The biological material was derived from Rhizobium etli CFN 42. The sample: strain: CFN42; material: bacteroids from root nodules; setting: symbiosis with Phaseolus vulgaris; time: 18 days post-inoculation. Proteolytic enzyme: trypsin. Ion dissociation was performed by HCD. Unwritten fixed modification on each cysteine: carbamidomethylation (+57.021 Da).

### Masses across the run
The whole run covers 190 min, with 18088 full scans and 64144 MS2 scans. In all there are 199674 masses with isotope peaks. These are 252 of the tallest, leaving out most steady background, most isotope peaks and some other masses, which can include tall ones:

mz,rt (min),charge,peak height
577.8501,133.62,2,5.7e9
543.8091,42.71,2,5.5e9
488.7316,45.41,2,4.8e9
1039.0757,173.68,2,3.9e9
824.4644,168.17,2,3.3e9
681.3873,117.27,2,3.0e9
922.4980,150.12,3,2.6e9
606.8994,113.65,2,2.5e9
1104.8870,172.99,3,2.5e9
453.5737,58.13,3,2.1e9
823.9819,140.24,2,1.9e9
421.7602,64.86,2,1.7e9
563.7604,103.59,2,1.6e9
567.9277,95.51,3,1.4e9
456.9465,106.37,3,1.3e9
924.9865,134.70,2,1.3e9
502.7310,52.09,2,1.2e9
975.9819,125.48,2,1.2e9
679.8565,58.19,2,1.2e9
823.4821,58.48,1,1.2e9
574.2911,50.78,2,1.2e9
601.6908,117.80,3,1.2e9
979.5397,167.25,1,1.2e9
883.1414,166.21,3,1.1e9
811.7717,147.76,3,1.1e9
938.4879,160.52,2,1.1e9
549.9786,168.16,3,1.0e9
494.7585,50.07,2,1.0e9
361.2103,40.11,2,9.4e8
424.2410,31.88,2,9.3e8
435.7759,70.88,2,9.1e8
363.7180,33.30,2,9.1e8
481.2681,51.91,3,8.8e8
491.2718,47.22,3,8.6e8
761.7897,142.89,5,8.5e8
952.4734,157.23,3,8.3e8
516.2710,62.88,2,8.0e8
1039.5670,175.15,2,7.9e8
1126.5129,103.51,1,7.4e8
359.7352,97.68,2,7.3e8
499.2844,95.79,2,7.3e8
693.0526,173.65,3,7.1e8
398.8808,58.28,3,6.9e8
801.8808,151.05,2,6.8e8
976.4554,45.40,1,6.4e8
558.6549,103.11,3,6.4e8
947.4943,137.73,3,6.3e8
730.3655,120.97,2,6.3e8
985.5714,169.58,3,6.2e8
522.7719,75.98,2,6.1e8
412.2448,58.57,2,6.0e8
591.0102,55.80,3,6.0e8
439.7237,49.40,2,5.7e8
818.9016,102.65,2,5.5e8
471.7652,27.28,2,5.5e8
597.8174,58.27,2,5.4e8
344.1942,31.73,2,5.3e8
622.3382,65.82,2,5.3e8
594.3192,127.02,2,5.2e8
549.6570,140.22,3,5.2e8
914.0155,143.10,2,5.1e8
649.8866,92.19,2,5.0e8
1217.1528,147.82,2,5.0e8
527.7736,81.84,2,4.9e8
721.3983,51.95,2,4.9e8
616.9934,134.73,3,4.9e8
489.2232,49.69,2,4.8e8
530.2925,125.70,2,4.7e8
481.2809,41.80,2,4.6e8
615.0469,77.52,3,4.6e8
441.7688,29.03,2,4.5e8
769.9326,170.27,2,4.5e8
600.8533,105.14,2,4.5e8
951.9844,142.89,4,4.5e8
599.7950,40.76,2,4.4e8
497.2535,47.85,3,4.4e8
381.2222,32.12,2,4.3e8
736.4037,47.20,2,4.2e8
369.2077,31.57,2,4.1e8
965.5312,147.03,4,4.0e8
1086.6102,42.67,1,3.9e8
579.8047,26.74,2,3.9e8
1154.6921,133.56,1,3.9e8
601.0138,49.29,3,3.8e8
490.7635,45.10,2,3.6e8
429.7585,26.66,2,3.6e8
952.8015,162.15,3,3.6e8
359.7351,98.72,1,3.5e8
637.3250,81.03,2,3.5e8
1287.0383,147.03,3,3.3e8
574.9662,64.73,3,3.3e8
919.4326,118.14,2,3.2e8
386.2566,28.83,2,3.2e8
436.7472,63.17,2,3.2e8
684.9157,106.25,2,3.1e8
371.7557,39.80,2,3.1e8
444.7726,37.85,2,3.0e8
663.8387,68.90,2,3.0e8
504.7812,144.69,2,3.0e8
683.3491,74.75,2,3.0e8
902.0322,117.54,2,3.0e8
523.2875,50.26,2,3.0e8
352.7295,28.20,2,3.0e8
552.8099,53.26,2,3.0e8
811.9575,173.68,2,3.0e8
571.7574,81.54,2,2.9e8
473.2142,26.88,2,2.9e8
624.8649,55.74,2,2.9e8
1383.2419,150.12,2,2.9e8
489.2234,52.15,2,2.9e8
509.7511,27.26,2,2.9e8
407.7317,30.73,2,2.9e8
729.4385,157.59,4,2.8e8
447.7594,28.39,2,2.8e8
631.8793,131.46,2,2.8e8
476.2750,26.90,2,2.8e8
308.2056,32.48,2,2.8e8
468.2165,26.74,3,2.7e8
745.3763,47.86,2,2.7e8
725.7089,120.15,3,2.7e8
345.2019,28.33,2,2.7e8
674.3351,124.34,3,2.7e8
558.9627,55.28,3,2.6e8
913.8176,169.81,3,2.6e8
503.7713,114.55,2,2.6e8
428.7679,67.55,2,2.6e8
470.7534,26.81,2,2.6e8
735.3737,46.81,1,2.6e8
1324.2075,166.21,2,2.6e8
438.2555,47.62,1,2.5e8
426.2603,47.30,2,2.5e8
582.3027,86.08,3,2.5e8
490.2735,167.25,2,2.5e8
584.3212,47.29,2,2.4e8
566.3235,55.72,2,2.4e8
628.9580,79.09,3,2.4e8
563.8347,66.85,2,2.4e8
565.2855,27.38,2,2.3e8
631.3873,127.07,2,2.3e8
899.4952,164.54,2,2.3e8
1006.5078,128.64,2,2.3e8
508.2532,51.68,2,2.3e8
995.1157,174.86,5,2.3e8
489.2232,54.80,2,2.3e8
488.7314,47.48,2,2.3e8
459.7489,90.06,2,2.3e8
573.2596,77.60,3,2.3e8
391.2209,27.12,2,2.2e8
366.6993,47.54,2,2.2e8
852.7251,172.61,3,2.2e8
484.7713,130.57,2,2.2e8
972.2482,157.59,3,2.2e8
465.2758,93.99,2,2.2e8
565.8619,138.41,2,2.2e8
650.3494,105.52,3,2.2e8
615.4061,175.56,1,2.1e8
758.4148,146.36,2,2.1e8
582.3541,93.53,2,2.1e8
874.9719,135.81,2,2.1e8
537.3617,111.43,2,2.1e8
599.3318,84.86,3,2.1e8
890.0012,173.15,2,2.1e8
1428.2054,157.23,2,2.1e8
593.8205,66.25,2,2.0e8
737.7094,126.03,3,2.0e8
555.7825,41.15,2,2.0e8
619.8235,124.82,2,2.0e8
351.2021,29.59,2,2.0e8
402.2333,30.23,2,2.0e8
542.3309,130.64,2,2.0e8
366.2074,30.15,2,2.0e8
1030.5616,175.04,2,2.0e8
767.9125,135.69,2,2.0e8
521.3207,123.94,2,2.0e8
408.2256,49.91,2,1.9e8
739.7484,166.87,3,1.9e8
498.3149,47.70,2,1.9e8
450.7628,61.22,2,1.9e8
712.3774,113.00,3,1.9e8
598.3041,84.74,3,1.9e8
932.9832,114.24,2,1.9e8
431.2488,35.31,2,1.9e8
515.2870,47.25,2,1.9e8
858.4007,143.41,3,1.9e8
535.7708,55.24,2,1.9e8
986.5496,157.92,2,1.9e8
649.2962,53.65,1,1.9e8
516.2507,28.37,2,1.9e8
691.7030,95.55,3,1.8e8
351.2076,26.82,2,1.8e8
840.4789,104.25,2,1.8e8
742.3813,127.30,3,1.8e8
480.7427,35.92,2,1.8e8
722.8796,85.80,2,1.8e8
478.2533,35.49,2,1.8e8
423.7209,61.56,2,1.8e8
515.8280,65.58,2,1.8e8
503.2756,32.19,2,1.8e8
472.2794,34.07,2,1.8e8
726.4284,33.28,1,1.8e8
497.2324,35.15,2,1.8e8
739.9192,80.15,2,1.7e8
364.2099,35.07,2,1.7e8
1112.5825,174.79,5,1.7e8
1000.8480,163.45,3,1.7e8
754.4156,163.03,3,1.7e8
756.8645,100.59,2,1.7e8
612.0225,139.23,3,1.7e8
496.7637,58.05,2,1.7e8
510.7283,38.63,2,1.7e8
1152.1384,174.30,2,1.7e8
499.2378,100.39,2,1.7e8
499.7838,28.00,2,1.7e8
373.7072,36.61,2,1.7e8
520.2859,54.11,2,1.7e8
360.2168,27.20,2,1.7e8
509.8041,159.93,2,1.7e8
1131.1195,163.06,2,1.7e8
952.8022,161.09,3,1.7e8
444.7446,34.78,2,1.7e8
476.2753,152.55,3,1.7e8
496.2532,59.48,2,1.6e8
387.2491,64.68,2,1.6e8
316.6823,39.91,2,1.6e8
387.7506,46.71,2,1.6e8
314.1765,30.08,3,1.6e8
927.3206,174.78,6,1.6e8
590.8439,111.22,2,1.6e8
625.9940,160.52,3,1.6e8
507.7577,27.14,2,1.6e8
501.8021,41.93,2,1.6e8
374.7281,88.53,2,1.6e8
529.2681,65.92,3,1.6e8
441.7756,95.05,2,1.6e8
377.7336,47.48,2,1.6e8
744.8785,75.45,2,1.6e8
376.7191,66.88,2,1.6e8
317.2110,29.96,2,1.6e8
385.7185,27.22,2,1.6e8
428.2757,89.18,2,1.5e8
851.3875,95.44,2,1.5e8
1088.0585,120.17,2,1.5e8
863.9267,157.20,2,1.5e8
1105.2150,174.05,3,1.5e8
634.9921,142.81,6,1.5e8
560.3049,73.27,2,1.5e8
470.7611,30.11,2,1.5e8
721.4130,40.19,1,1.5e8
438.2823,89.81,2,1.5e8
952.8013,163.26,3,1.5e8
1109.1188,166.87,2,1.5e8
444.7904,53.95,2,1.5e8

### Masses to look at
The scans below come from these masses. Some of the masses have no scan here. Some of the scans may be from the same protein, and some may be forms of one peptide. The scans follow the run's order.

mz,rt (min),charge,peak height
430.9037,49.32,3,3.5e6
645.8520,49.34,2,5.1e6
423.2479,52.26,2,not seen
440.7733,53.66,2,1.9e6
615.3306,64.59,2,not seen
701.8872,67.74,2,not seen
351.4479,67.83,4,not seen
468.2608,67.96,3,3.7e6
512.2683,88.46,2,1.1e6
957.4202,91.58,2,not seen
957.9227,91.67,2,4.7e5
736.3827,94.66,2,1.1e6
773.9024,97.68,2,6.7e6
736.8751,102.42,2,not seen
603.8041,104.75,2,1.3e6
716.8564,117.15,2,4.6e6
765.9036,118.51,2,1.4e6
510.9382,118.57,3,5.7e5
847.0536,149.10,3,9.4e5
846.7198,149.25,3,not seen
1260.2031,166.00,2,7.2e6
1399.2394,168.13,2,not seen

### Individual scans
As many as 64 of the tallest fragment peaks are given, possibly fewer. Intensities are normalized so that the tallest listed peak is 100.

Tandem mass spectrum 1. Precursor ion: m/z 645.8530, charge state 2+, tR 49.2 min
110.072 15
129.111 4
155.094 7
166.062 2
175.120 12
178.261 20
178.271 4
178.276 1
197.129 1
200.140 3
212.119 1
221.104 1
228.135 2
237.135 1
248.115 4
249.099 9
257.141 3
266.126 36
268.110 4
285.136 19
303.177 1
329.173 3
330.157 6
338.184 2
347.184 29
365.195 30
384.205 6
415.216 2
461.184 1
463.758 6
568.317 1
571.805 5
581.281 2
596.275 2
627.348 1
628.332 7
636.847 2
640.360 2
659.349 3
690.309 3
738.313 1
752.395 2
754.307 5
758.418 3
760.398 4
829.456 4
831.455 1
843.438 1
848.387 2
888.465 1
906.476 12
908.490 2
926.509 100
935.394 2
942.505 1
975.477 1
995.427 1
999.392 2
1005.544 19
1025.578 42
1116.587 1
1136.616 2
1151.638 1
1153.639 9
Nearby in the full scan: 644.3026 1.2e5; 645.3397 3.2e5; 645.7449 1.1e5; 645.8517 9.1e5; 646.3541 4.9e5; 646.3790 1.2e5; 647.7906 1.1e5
Proposed peptides:
1. HQVPAGGALAVDR [99%]
Protein: Methylenetetrahydrofolate--tRNA-(uracil-5-)-methyltransferase TrmFO (trmFO, Q2K957)
Fragment assignments:
926.509  y10
1025.578  y11
266.126  b2
365.195  b3
347.184  b3-H2O
110.072  Imm-H
175.120  y1
249.099  b2-NH3
1153.639  y12
463.758  y10++
248.115  b2-H2O
829.456  y9
200.140  int(QV-CO)
758.418  y8
1136.616  y12-NH3
228.135  int(QV)
636.847  p-H2O++
1116.587  b12
831.455  b9
568.317  y12-H2O++
627.348  y6-NH3
197.129  int(VP)

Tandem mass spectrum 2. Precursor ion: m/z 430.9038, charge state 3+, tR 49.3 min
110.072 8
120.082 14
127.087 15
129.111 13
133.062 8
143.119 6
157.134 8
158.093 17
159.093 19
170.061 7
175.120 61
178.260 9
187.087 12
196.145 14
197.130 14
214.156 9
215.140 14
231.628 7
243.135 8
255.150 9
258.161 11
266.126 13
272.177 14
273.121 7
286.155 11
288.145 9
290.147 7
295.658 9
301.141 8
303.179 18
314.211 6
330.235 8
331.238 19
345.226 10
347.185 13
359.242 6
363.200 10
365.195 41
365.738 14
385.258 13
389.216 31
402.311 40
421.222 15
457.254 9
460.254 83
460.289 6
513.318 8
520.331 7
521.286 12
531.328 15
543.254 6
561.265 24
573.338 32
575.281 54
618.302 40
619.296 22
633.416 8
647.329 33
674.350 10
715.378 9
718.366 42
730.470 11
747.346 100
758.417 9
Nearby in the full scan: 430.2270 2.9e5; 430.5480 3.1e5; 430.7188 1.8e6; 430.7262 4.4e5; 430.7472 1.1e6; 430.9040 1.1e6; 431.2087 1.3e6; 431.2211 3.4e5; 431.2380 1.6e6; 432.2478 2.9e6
The same neutral mass as scan 1, at another charge and at about the same time. Recurring here: that scan's b2, b3, y1 and y8.
Proposed peptides:
1. HQVPAGGALAVDR [99%]
Protein: Methylenetetrahydrofolate--tRNA-(uracil-5-)-methyltransferase TrmFO (trmFO, Q2K957)
Fragment assignments:
460.254  y4
175.120  y1
718.366  b8
365.195  b3
647.329  b7
573.338  y5
389.216  y3
158.093  y1-NH3
266.126  b2
347.185  b3-H2O
295.658  b6++
758.417  y8
110.072  Imm-H
231.628  b4++
273.121  y2-NH3
290.147  y2

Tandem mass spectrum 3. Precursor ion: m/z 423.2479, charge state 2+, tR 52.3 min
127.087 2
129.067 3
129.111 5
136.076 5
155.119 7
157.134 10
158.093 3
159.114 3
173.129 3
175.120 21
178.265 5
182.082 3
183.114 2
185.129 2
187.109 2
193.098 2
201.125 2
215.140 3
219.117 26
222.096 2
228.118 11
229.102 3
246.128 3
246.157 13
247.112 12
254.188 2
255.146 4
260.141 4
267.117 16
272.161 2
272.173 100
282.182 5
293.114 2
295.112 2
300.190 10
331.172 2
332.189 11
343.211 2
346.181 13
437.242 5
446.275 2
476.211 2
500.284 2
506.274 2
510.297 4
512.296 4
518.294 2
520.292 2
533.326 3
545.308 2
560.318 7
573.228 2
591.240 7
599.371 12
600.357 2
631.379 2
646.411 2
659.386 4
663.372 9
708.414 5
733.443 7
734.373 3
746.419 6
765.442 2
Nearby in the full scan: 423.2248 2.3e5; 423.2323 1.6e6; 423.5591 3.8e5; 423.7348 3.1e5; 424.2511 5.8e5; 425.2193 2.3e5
Proposed peptides:
1. VSVNISAR [45%]
2. VSVNLSAR [45%]
Protein: Sensory box/GGDEF family protein (RHE_CH03616, Q2K465)
Fragment assignments (first sequence):
175.120  y1
246.157  y2
560.318  y5
746.419  y7
659.386  y6
159.114  a2
158.093  y1-NH3
446.275  y4
187.109  b2

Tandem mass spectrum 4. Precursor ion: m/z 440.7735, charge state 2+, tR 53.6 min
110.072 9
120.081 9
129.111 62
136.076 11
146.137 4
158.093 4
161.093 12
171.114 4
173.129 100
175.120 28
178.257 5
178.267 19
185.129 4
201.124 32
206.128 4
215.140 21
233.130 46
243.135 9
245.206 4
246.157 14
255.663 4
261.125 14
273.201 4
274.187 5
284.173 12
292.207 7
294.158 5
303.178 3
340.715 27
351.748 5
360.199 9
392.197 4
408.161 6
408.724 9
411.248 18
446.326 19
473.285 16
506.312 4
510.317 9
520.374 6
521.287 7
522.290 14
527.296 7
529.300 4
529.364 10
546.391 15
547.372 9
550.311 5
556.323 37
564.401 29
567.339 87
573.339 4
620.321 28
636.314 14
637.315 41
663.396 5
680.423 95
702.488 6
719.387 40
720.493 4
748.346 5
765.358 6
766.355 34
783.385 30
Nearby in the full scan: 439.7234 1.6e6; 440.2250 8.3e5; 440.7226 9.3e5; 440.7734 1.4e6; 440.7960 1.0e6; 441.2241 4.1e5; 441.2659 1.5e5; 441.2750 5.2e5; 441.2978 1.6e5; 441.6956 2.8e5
Proposed peptides:
1. SIIGVHVR [99%]
Protein: Nodulation protein Z (RHE_PD00285, Q8KLG7)
Fragment assignments:
173.129  a2
680.423  y6
567.339  y5
201.124  b2
175.120  y1
340.715  y6++
411.248  y3
284.173  y5++
110.072  Imm-H
510.317  y4
294.158  int(GVH)
663.396  y6-NH3
550.311  y5-NH3
274.187  y2
255.663  y4++
158.093  y1-NH3

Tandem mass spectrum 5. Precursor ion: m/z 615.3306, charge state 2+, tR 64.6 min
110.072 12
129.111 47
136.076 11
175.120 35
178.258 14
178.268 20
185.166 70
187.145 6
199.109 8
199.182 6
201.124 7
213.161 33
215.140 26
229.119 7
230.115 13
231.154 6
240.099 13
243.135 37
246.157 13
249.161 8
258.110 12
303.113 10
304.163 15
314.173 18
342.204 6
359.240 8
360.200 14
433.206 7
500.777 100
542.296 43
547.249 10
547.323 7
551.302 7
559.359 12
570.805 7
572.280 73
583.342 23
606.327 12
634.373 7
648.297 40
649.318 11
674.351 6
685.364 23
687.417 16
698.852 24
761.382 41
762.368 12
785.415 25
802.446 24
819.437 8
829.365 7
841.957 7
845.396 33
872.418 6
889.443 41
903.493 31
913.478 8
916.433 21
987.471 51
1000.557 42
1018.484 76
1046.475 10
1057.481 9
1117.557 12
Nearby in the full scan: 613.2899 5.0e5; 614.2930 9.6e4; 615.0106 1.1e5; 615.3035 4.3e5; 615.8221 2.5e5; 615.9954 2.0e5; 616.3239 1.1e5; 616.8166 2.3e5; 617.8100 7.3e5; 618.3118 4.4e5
Proposed peptides:
1. AGTPTDQSLIAR [99%]
Protein: HTH-type transcriptional regulator TtuA (RHE_CH03351, Q2K4X2)
Fragment assignments:
500.777  y9++
542.296  y10-H2O++
175.120  y1
903.493  y8
785.415  y7-NH3
802.446  y7
687.417  y6
230.115  b3
246.157  y2
559.359  y5
606.327  p-H2O++
359.240  y3
551.302  y10++
570.805  y11-H2O++

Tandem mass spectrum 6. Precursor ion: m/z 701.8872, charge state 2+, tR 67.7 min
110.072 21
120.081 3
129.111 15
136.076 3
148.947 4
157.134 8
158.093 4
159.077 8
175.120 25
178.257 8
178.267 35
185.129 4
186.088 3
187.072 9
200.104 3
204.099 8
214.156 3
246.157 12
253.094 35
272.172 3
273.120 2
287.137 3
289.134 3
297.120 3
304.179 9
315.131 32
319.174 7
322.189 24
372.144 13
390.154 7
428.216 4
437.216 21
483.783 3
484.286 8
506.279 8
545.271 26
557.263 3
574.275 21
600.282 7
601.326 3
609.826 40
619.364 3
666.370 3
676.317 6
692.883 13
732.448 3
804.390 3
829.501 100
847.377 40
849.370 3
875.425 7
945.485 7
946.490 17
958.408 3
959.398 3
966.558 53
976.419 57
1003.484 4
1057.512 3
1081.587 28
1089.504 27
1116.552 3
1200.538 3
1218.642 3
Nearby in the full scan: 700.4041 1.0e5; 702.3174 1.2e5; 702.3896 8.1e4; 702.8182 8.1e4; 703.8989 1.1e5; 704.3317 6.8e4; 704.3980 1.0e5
Proposed peptides:
1. AIHDHPLITVMR [99%]
Protein: Methylenetetrahydrofolate--tRNA-(uracil-5-)-methyltransferase TrmFO (trmFO, Q2K957)
Fragment assignments:
829.501  y7
966.558  y8
609.826  y10++
253.094  int(HD)
1081.587  y9
175.120  y1
322.189  b3
110.072  Imm-H
437.216  b4
574.275  b5
692.883  p-H2O++
304.179  b3-H2O
157.134  a2
506.279  y4
390.154  int(HDH)
158.093  y1-NH3
185.129  b2
732.448  y6
666.370  y11++
483.783  y8++
619.364  y5
1218.642  y10
289.134  y2-NH3

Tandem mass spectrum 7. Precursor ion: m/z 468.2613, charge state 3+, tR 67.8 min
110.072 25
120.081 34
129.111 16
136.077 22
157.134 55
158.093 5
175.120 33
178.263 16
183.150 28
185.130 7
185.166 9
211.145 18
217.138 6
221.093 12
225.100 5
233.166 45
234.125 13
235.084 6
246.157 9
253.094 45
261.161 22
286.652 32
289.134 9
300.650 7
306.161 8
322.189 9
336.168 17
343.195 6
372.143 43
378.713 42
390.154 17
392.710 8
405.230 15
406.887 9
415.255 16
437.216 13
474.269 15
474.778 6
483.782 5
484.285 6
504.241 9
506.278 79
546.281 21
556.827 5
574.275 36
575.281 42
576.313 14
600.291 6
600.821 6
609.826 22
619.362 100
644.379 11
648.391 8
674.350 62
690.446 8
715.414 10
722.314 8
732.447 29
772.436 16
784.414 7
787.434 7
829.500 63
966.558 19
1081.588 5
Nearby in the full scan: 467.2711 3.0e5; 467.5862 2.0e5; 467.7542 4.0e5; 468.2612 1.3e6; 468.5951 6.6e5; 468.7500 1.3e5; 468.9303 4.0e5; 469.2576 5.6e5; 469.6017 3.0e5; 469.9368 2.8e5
Same neutral mass as scan 6, at another charge and at about the same time. Shared peaks include scan 6's y4, y5, y6, y7, y8, y8++, y9 and y10++.
Proposed peptides:
1. AIHDHPLITVMR [99%]
Protein: Methylenetetrahydrofolate--tRNA-(uracil-5-)-methyltransferase TrmFO (trmFO, Q2K957)
Fragment assignments:
619.362  y5
506.278  y4
829.500  y7
157.134  a2
253.094  int(HD)
574.275  b5
175.120  y1
732.447  y6
183.150  int(PL-CO)
110.072  Imm-H
609.826  y10++
546.281  a5
966.558  y8
211.145  int(PL)
390.154  int(HDH)
336.168  b6++
415.255  y7++
405.230  y3
437.216  b4
715.414  y6-NH3
322.189  b3
289.134  y2-NH3
406.887  y10+++
392.710  b7++
306.161  y2
784.414  b7
185.130  b2
600.821  y10-H2O++
474.778  y8-H2O++
484.285  y8++ 13C
483.782  y8++
225.100  int(HD-CO)
1081.588  y9
158.093  y1-NH3

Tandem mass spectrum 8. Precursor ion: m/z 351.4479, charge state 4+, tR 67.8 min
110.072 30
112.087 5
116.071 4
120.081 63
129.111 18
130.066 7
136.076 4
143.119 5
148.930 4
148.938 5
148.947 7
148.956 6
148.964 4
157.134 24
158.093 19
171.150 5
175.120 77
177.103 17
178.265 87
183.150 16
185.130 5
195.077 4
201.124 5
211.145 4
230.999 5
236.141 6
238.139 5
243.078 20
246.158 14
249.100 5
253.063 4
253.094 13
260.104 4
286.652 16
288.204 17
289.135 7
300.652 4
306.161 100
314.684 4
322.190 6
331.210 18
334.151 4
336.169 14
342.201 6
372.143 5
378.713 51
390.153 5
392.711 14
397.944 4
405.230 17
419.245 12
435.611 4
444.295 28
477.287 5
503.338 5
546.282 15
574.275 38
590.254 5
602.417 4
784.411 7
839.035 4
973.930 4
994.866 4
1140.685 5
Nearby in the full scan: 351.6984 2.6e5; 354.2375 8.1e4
The same neutral mass as scan 7, at another charge and at about the same time. Shared peaks include that scan's b3, b5, b6++, b7, b7++, y1, y2 and y3.
Proposed peptides:
1. AIHDHPLITVMR [99%]
Protein: Methylenetetrahydrofolate--tRNA-(uracil-5-)-methyltransferase TrmFO (trmFO, Q2K957)
Fragment assignments:
306.161  y2
175.120  y1
574.275  b5
110.072  Imm-H
157.134  a2
158.093  y1-NH3
405.230  y3
546.282  a5
336.169  b6++
392.711  b7++
289.135  y2-NH3
784.411  b7
322.190  b3
390.153  int(HDH)
185.130  b2
112.087  Imm-R-NH3

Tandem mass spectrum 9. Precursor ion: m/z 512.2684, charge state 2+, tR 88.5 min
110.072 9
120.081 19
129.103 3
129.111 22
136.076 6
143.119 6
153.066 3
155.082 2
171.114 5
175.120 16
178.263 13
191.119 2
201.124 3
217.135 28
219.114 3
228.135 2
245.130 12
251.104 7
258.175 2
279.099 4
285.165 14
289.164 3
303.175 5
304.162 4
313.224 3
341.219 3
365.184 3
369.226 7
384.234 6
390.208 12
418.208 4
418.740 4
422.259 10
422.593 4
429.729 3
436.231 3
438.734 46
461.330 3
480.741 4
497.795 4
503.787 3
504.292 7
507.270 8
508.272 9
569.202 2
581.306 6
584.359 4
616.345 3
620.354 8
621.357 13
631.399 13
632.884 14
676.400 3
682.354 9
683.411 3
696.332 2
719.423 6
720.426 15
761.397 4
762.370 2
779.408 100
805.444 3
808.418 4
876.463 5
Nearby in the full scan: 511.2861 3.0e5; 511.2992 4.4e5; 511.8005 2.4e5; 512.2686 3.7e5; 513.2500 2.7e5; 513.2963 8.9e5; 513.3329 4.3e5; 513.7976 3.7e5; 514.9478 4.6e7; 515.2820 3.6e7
Proposed peptides:
1. FPPTSAFTR [99%]
Protein: Nodulation protein Z (RHE_PD00285, Q8KLG7)
Fragment assignments:
779.408  y7
438.734  y8++
217.135  a2
120.081  Imm-F
175.120  y1
390.208  y7++
245.130  b2
682.354  y6
581.306  y5
876.463  y8
761.397  y7-H2O
219.114  int(AF)
429.729  y8-H2O++
191.119  int(AF-CO)

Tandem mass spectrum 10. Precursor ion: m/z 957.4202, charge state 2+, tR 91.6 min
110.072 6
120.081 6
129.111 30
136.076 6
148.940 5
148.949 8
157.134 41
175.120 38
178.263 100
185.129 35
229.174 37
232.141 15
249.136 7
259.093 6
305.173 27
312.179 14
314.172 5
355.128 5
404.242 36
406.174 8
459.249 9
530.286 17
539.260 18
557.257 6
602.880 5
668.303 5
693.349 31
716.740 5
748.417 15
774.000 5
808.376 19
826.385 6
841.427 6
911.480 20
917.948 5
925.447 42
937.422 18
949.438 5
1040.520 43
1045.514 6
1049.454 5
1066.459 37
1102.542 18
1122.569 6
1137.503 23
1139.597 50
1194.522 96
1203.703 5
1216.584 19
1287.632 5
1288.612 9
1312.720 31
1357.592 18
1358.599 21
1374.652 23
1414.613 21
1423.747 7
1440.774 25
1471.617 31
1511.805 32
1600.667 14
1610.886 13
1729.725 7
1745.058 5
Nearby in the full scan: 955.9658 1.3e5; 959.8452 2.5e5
Proposed peptides:
1. ALEEGGYGAEEDYAFHR [99%]
Protein: Transcriptional regulator protein, GntR family (RHE_PE00398, Q2K138)
Fragment assignments:
1194.522  y10
157.134  a2
175.120  y1
1066.459  y8
185.129  b2
693.349  y5
1471.617  y13
1137.503  y9
1414.613  y12
1358.599  y11 13C
808.376  y6
1357.592  y11
937.422  y7
530.286  y4
1600.667  y14
312.179  y2
459.249  y3
1729.725  y15
259.093  int(EE)
136.076  Imm-Y
120.081  Imm-F
110.072  Imm-H
557.257  b6
314.172  b3

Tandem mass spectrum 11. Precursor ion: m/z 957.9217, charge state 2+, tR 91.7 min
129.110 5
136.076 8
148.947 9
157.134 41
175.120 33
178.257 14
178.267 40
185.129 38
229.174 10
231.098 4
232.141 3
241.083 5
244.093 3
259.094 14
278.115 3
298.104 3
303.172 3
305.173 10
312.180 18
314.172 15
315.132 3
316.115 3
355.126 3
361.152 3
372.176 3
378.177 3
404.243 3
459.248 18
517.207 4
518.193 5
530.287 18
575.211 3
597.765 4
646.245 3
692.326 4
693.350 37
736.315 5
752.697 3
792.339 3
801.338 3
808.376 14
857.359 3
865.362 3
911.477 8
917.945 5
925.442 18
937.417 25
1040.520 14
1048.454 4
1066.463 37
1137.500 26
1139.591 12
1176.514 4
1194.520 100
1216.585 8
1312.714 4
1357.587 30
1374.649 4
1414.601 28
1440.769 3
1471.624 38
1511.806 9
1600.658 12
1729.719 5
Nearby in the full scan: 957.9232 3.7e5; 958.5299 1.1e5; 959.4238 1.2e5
Proposed peptides:
1. ALEEGGYGAEEDYAFHR via the M+1 peak [99%]
Protein: Transcriptional regulator protein, GntR family (RHE_PE00398, Q2K138)
Fragment assignments:
1194.520  y10
157.134  a2
1471.624  y13
185.129  b2
693.350  y5
1066.463  y8
175.120  y1
1357.587  y11
1414.601  y12
1137.500  y9
937.417  y7
530.287  y4
459.248  y3
312.180  y2
314.172  b3
259.094  int(EE)
808.376  y6
136.076  Imm-Y
241.083  int(EE-H2O)
1729.719  y15
736.315  y13++
597.765  y10++
1048.454  y8-H2O
1176.514  y10-H2O
231.098  int(EE-CO)
298.104  int(EEG-H2O)
865.362  y15++
316.115  int(EEG)
244.093  int(EGG)
372.176  int(LEE)
278.115  int(GGY)

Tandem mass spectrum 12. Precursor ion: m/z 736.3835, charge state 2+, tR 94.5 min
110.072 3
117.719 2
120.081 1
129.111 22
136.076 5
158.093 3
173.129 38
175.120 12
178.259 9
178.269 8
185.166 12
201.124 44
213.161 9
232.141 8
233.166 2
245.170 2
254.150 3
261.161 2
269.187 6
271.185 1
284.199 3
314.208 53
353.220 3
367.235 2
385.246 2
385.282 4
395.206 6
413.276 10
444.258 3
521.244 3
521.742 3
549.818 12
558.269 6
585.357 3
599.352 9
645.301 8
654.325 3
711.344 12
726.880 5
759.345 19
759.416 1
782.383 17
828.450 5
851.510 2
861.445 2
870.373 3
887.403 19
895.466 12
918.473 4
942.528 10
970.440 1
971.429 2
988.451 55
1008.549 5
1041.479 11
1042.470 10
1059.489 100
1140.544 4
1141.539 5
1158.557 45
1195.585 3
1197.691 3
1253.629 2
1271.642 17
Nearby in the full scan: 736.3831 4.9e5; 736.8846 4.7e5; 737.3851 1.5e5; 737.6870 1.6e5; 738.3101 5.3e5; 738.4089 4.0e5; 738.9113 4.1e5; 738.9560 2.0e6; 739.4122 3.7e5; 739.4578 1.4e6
Proposed peptides:
1. SILVATQNSYYGR [99%]
Protein: Transcriptional regulator protein, GntR family (RHE_PE00398, Q2K138)
Fragment assignments:
1059.489  y9
988.451  y8
314.208  b3
1158.557  y10
201.124  b2
173.129  a2
759.345  y6
887.403  y7
1271.642  y11
175.120  y1
185.166  int(LV-CO)
1041.479  y9-H2O
1042.470  y9-NH3
413.276  b4
213.161  int(LV)
645.301  y5
232.141  y2
395.206  y3
558.269  y4
136.076  Imm-Y
1141.539  y10-NH3
385.282  a4
1140.544  y10-H2O
521.742  y9-H2O++ 13C
521.244  y9-H2O++
870.373  y7-NH3
585.357  b6
158.093  y1-NH3
284.199  int(LVA)
385.246  int(LVAT)
1253.629  y11-H2O
971.429  y8-NH3
970.440  y8-H2O

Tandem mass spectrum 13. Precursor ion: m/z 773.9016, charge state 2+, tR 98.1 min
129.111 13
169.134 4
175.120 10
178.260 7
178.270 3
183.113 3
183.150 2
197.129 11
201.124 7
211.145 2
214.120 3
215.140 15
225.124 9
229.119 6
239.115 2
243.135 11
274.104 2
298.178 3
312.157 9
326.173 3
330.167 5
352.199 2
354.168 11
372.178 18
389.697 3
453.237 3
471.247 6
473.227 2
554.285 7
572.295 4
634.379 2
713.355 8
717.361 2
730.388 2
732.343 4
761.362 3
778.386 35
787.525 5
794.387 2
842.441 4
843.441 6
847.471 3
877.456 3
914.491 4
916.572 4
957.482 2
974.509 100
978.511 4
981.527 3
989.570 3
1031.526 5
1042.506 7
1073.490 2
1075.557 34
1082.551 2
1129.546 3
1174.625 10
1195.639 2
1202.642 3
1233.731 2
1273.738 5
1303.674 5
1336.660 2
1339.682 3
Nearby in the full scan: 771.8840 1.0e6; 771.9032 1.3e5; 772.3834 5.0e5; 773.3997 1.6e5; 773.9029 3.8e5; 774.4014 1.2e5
Proposed peptides:
1. EIEVTPVPTNYQR via the M+1 peak [90%]
Protein: Myo-inositol 2-dehydrogenase protein (thuBch, Q2K567)
Fragment assignments:
974.509  y8
778.386  y6
1075.557  y9
372.178  b3
215.140  a2
354.168  b3-H2O
197.129  int(PV)
243.135  b2
1174.625  y10
175.120  y1
312.157  int(EVT-H2O)
225.124  b2-H2O
201.124  int(VT)
554.285  b5-H2O
471.247  b4
229.119  int(EV)
330.167  int(EVT)
1303.674  y11
572.295  b5
169.134  int(PV-CO)
389.697  y6++
298.178  int(VTP)
761.362  y6-NH3
183.113  int(VT-H2O)
877.456  y7
453.237  b4-H2O
957.482  y8-NH3

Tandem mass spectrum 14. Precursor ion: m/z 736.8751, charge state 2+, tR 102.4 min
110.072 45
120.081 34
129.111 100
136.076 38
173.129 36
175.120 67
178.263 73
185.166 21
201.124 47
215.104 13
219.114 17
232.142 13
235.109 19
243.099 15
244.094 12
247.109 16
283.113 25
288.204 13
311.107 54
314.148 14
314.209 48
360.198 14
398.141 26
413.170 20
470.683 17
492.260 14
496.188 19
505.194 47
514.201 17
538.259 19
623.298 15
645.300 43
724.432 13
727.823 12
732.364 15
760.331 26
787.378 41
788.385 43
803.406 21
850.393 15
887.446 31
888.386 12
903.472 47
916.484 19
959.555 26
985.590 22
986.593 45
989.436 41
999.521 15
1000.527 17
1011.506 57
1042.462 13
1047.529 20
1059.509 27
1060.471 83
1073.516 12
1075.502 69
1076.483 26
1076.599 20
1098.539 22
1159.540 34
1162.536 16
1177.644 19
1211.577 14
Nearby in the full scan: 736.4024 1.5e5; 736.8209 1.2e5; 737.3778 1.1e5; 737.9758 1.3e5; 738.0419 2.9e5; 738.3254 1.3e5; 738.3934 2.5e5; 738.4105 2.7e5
Relative to scan 12, this peptide measures about 0.98 Da heavier. Recurring here: scan 12's b2, b3, y1, y2 and y5. Moved by the same mass: that scan's y6 to 760.331, y7 to 888.386, y8 to 989.436, y9 to 1060.471, y10 to 1159.540.
Proposed peptides:
1. SILVATQN[Deamidated]SYYGR [98%]
Protein: Transcriptional regulator protein, GntR family (RHE_PE00398, Q2K138)
Fragment assignments:
1060.471  y9
175.120  y1
314.209  b3
201.124  b2
645.300  y5
989.436  y8
136.076  Imm-Y
173.129  a2
1159.540  y10
760.331  y6
1042.462  y9-H2O
232.142  y2
888.386  y7

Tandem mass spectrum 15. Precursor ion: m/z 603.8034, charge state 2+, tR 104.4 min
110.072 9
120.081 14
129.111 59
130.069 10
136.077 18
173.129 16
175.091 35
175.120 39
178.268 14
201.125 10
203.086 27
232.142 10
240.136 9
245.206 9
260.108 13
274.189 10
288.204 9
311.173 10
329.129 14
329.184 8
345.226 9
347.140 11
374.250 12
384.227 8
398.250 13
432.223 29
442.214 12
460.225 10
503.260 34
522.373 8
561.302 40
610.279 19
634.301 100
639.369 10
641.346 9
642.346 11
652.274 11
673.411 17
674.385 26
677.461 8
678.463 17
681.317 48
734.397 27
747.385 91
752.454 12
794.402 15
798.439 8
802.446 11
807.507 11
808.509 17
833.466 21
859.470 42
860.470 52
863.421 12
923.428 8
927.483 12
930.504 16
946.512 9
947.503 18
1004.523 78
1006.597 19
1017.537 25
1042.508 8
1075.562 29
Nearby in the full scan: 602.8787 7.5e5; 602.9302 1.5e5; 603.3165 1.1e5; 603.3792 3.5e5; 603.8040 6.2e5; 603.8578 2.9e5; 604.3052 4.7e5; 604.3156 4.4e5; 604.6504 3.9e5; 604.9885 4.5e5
Proposed peptides:
1. MAGSLIMAAADR [99%]
Protein: Methylenetetrahydrofolate--tRNA-(uracil-5-)-methyltransferase TrmFO (trmFO, Q2K957)
Fragment assignments:
634.301  y6
747.385  y7
1004.523  y10
860.470  y8
175.120  y1
175.091  a2
503.260  y5
1075.562  y11
432.223  y4
203.086  b2
947.503  y9
173.129  int(SL-CO)
329.129  b4-H2O
260.108  b3
442.214  b5-H2O
347.140  b4
201.125  int(SL)
460.225  b5
329.184  int(AGSL)
Likely interfering peptide: HGVVCGALSAGQLSELGR, charge 3, m/z 604.31; its peaks: y2 232.142, y3 345.226, y5 561.302, b6 610.279, y6 674.385, b7 681.317, b8 794.402, y7 802.446, y8 859.470, y9 930.504, y10 1017.537

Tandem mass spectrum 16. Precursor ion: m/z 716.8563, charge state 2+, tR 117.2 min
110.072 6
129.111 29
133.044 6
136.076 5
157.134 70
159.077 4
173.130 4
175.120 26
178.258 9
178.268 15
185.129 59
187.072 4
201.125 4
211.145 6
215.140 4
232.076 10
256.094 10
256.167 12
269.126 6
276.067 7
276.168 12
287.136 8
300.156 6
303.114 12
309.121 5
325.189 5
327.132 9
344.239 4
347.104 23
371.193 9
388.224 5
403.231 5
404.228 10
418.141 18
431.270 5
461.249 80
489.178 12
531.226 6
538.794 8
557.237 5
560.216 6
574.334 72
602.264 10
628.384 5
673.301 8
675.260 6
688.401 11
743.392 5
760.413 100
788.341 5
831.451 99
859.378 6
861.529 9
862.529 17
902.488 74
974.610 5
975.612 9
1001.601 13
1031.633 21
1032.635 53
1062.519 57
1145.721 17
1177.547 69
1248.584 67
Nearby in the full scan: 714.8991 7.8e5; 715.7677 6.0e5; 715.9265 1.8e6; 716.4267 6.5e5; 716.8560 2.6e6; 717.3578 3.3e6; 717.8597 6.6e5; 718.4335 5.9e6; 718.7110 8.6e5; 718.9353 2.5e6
Proposed peptides:
1. ALADCAAWLGQTR [99%]
Protein: Methylenetetrahydrofolate--tRNA-(uracil-5-)-methyltransferase TrmFO (trmFO, Q2K957)
Fragment assignments:
760.413  y6
831.451  y7
461.249  y4
902.488  y8
574.334  y5
157.134  a2
1177.547  y10
1248.584  y11
185.129  b2
1062.519  y9
175.120  y1
347.104  int(ADC)
418.141  int(ADCA)
256.167  b3
276.168  y2
303.114  int(CAA)
602.264  b6
232.076  int(CA)
404.228  y3
371.193  b4
673.301  b7
287.136  int(GQT)
276.067  int(DC)
269.126  int(GQT-H2O)
300.156  int(LAD)
859.378  b8
133.044  Imm-C(cam)
531.226  b5
743.392  y6-NH3
159.077  int(AD-CO)
187.072  int(AD)

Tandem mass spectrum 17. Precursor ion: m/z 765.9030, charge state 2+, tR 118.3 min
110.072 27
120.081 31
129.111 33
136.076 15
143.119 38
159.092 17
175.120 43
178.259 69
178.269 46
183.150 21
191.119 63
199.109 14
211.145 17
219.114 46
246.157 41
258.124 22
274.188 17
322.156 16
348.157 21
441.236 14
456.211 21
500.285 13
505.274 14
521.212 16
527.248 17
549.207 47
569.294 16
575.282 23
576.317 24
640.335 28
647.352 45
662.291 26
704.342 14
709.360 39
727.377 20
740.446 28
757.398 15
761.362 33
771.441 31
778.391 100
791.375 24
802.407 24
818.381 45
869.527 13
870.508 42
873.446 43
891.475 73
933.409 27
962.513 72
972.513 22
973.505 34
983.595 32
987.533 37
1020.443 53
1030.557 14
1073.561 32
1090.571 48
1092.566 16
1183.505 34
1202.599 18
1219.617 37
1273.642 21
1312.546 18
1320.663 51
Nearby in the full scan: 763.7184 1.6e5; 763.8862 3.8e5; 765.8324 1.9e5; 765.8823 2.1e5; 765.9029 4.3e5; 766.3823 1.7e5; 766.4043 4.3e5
Proposed peptides:
1. LPTEQAIMAASGVSR [99%]
Protein: Transcriptional regulator protein, GntR family (RHE_PE00398, Q2K138)
Fragment assignments:
778.391  y8
891.475  y9
962.513  y10
1320.663  y13
1090.571  y11
647.352  y7
175.120  y1
709.360  y14++
1219.617  y12
761.362  y8-NH3
640.335  b6
576.317  y6
183.150  a2
456.211  int(PTEQ)
1202.599  y12-NH3
211.145  b2
527.248  int(PTEQA)
569.294  b5
757.398  p-NH3++
505.274  y5
441.236  b4
Likely interfering peptide: AFEYSDGWVDDAR, charge 2, m/z 765.83; its peaks: b2 219.114, y2 246.157, b3 348.157, y5 575.282, y7 818.381, y8 933.409, y9 1020.443, y10 1183.505, y11 1312.546

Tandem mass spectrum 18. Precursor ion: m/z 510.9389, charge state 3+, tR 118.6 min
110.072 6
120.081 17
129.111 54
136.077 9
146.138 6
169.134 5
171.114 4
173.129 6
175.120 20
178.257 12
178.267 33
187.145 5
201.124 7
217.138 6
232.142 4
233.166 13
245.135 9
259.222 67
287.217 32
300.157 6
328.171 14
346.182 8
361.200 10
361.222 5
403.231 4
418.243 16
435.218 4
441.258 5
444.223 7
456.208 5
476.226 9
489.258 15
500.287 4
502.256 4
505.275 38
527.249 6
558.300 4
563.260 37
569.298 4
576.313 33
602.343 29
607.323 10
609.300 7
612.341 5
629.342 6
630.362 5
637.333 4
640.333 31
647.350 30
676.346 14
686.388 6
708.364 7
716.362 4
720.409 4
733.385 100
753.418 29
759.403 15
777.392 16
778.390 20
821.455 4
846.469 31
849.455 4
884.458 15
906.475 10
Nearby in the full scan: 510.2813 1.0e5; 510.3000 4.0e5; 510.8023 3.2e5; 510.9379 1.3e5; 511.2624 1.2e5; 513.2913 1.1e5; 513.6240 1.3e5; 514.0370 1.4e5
The same neutral mass as scan 17, in a different charge state and at about the same time. Recurring here: scan 17's b5, b6, y1, y5, y6, y7 and y8.
Proposed peptides:
1. LPTEQAIMAASGVSR [99%]
Protein: Transcriptional regulator protein, GntR family (RHE_PE00398, Q2K138)
Fragment assignments:
505.275  y5
576.313  y6
640.333  b6
647.350  y7
753.418  b7
778.390  y8
175.120  y1
418.243  y4
884.458  b8
629.342  y7-H2O
527.249  int(PTEQA)
456.208  int(PTEQ)
361.222  y3
612.341  a6
569.298  b5
558.300  y6-H2O

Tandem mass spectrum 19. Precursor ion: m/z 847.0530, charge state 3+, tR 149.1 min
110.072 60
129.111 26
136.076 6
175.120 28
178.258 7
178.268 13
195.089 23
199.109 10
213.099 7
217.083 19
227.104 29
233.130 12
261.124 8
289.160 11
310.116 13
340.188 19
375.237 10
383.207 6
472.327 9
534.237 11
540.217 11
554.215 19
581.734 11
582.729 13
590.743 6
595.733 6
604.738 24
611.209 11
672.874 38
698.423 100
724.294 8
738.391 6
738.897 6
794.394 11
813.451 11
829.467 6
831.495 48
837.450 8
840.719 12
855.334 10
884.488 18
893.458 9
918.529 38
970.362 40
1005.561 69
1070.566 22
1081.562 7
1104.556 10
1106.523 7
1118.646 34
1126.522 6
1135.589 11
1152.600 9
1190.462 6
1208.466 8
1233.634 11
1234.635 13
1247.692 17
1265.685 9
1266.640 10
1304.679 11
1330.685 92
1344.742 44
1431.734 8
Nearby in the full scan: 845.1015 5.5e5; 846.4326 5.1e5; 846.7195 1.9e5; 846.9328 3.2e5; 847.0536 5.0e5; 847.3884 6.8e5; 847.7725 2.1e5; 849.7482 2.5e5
Proposed peptides:
1. HGN[Deamidated]GEDIMDHTPYWADPELALR via the M+1 peak [90%]
Protein: Nodulation protein Z (RHE_PD00285, Q8KLG7)
Fragment assignments:
698.423  y6
1330.685  y11
110.072  Imm-H
970.362  b9
227.104  int(PE)
175.120  y1
604.738  b11++
195.089  b2
1070.566  y9
340.188  int(PEL)
554.215  b10++
884.488  y8
310.116  b3
1234.635  y10 13C
840.719  p-H2O+++
233.130  int(PY-CO)
813.451  y7
1233.634  y10
611.209  b6
199.109  int(TP)
855.334  b8
472.327  y4
724.294  b7
1208.466  b11
261.124  int(PY)
1431.734  y12
136.076  Imm-Y
595.733  b11-H2O++
1190.462  b11-H2O

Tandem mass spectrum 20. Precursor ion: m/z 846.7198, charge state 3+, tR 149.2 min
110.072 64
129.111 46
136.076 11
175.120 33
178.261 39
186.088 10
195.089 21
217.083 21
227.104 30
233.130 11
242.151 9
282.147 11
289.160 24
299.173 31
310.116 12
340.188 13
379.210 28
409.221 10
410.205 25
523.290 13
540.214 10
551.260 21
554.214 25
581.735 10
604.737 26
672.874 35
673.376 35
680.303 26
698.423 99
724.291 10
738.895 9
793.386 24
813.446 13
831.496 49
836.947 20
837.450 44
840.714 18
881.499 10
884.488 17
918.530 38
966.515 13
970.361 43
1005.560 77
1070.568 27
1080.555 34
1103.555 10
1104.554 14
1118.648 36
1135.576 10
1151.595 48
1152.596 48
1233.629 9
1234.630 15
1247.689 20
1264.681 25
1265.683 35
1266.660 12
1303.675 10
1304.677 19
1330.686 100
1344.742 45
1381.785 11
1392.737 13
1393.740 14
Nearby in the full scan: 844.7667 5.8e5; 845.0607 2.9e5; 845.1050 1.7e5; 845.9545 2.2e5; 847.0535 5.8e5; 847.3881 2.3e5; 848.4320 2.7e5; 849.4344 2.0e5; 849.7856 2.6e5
Proposed peptides:
1. HGN[Deamidated]GEDIMDHTPYWADPELALR [98%]
Protein: Nodulation protein Z (RHE_PD00285, Q8KLG7)
Fragment assignments:
1330.686  y11
698.423  y6
110.072  Imm-H
970.361  b9
175.120  y1
1070.568  y9
604.737  b11++
554.214  b10++
195.089  b2
840.714  p-H2O+++
884.488  y8
340.188  int(PEL)
813.446  y7
310.116  b3
136.076  Imm-Y
724.291  b7
1233.629  y10

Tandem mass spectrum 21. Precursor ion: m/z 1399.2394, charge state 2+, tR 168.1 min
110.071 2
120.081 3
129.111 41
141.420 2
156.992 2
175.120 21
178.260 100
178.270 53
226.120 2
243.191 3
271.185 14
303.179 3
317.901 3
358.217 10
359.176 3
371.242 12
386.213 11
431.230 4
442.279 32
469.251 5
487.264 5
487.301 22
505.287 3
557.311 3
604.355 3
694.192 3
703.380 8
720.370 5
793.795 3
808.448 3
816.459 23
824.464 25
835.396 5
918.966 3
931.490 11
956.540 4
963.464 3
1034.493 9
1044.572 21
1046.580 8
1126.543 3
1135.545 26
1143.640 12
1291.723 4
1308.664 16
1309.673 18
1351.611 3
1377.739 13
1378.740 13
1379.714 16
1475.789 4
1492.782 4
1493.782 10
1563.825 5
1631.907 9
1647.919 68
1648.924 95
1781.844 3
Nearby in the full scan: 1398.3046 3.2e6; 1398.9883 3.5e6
Proposed peptides: no reliable match

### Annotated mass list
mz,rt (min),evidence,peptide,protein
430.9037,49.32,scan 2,HQVPAGGALAVDR,trmFO
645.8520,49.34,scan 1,HQVPAGGALAVDR,trmFO
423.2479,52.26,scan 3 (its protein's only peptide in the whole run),VSVNISAR (I or L uncertain),Sensory box/GGDEF family protein (Q2K465) (rests on one peptide)
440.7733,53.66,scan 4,SIIGVHVR,Nodulation protein Z (Q8KLG7)
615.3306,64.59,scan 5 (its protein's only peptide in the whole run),AGTPTDQSLIAR,HTH-type transcriptional regulator TtuA (Q2K4X2) (rests on one peptide)
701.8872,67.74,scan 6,AIHDHPLITVMR,trmFO
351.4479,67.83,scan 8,AIHDHPLITVMR,trmFO
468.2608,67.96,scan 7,AIHDHPLITVMR,trmFO
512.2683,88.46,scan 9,FPPTSAFTR,Nodulation protein Z (Q8KLG7)
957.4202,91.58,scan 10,ALEEGGYGAEEDYAFHR,"Transcriptional regulator protein, GntR family (Q2K138)"
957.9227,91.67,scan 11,ALEEGGYGAEEDYAFHR via the M+1 peak,"Transcriptional regulator protein, GntR family (Q2K138)"
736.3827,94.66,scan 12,SILVATQNSYYGR,"Transcriptional regulator protein, GntR family (Q2K138)"
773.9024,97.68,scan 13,EIEVTPVPTNYQR via the M+1 peak,thuBch
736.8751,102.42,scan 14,SILVATQN[Deamidated]SYYGR,"Transcriptional regulator protein, GntR family (Q2K138)"
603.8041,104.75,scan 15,MAGSLIMAAADR,trmFO
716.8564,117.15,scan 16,ALADCAAWLGQTR,trmFO
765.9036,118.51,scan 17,LPTEQAIMAASGVSR,"Transcriptional regulator protein, GntR family (Q2K138)"
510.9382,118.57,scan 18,LPTEQAIMAASGVSR,"Transcriptional regulator protein, GntR family (Q2K138)"
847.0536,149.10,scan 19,HGN[Deamidated]GEDIMDHTPYWADPELALR via the M+1 peak,Nodulation protein Z (Q8KLG7)
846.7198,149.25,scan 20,HGN[Deamidated]GEDIMDHTPYWADPELALR,Nodulation protein Z (Q8KLG7)
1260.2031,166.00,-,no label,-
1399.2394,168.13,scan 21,no label,-

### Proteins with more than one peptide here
- Scans 1, 2, 6, 7, 8, 15 and 16: 4 peptides of Methylenetetrahydrofolate--tRNA-(uracil-5-)-methyltransferase TrmFO (trmFO, Q2K957). These scans cover residues 80-104, 114-125 and 459-471 of its 477 residues.
- Scans 4, 9, 19 and 20: 3 peptides of Nodulation protein Z (RHE_PD00285, Q8KLG7). These scans cover residues 175-204 and 288-296 of its 328 residues.
- Scans 10, 11, 12, 14, 17 and 18: 3 peptides of Transcriptional regulator protein, GntR family (RHE_PE00398, Q2K138). These scans cover residues 41-55 and 143-172 of its 248 residues.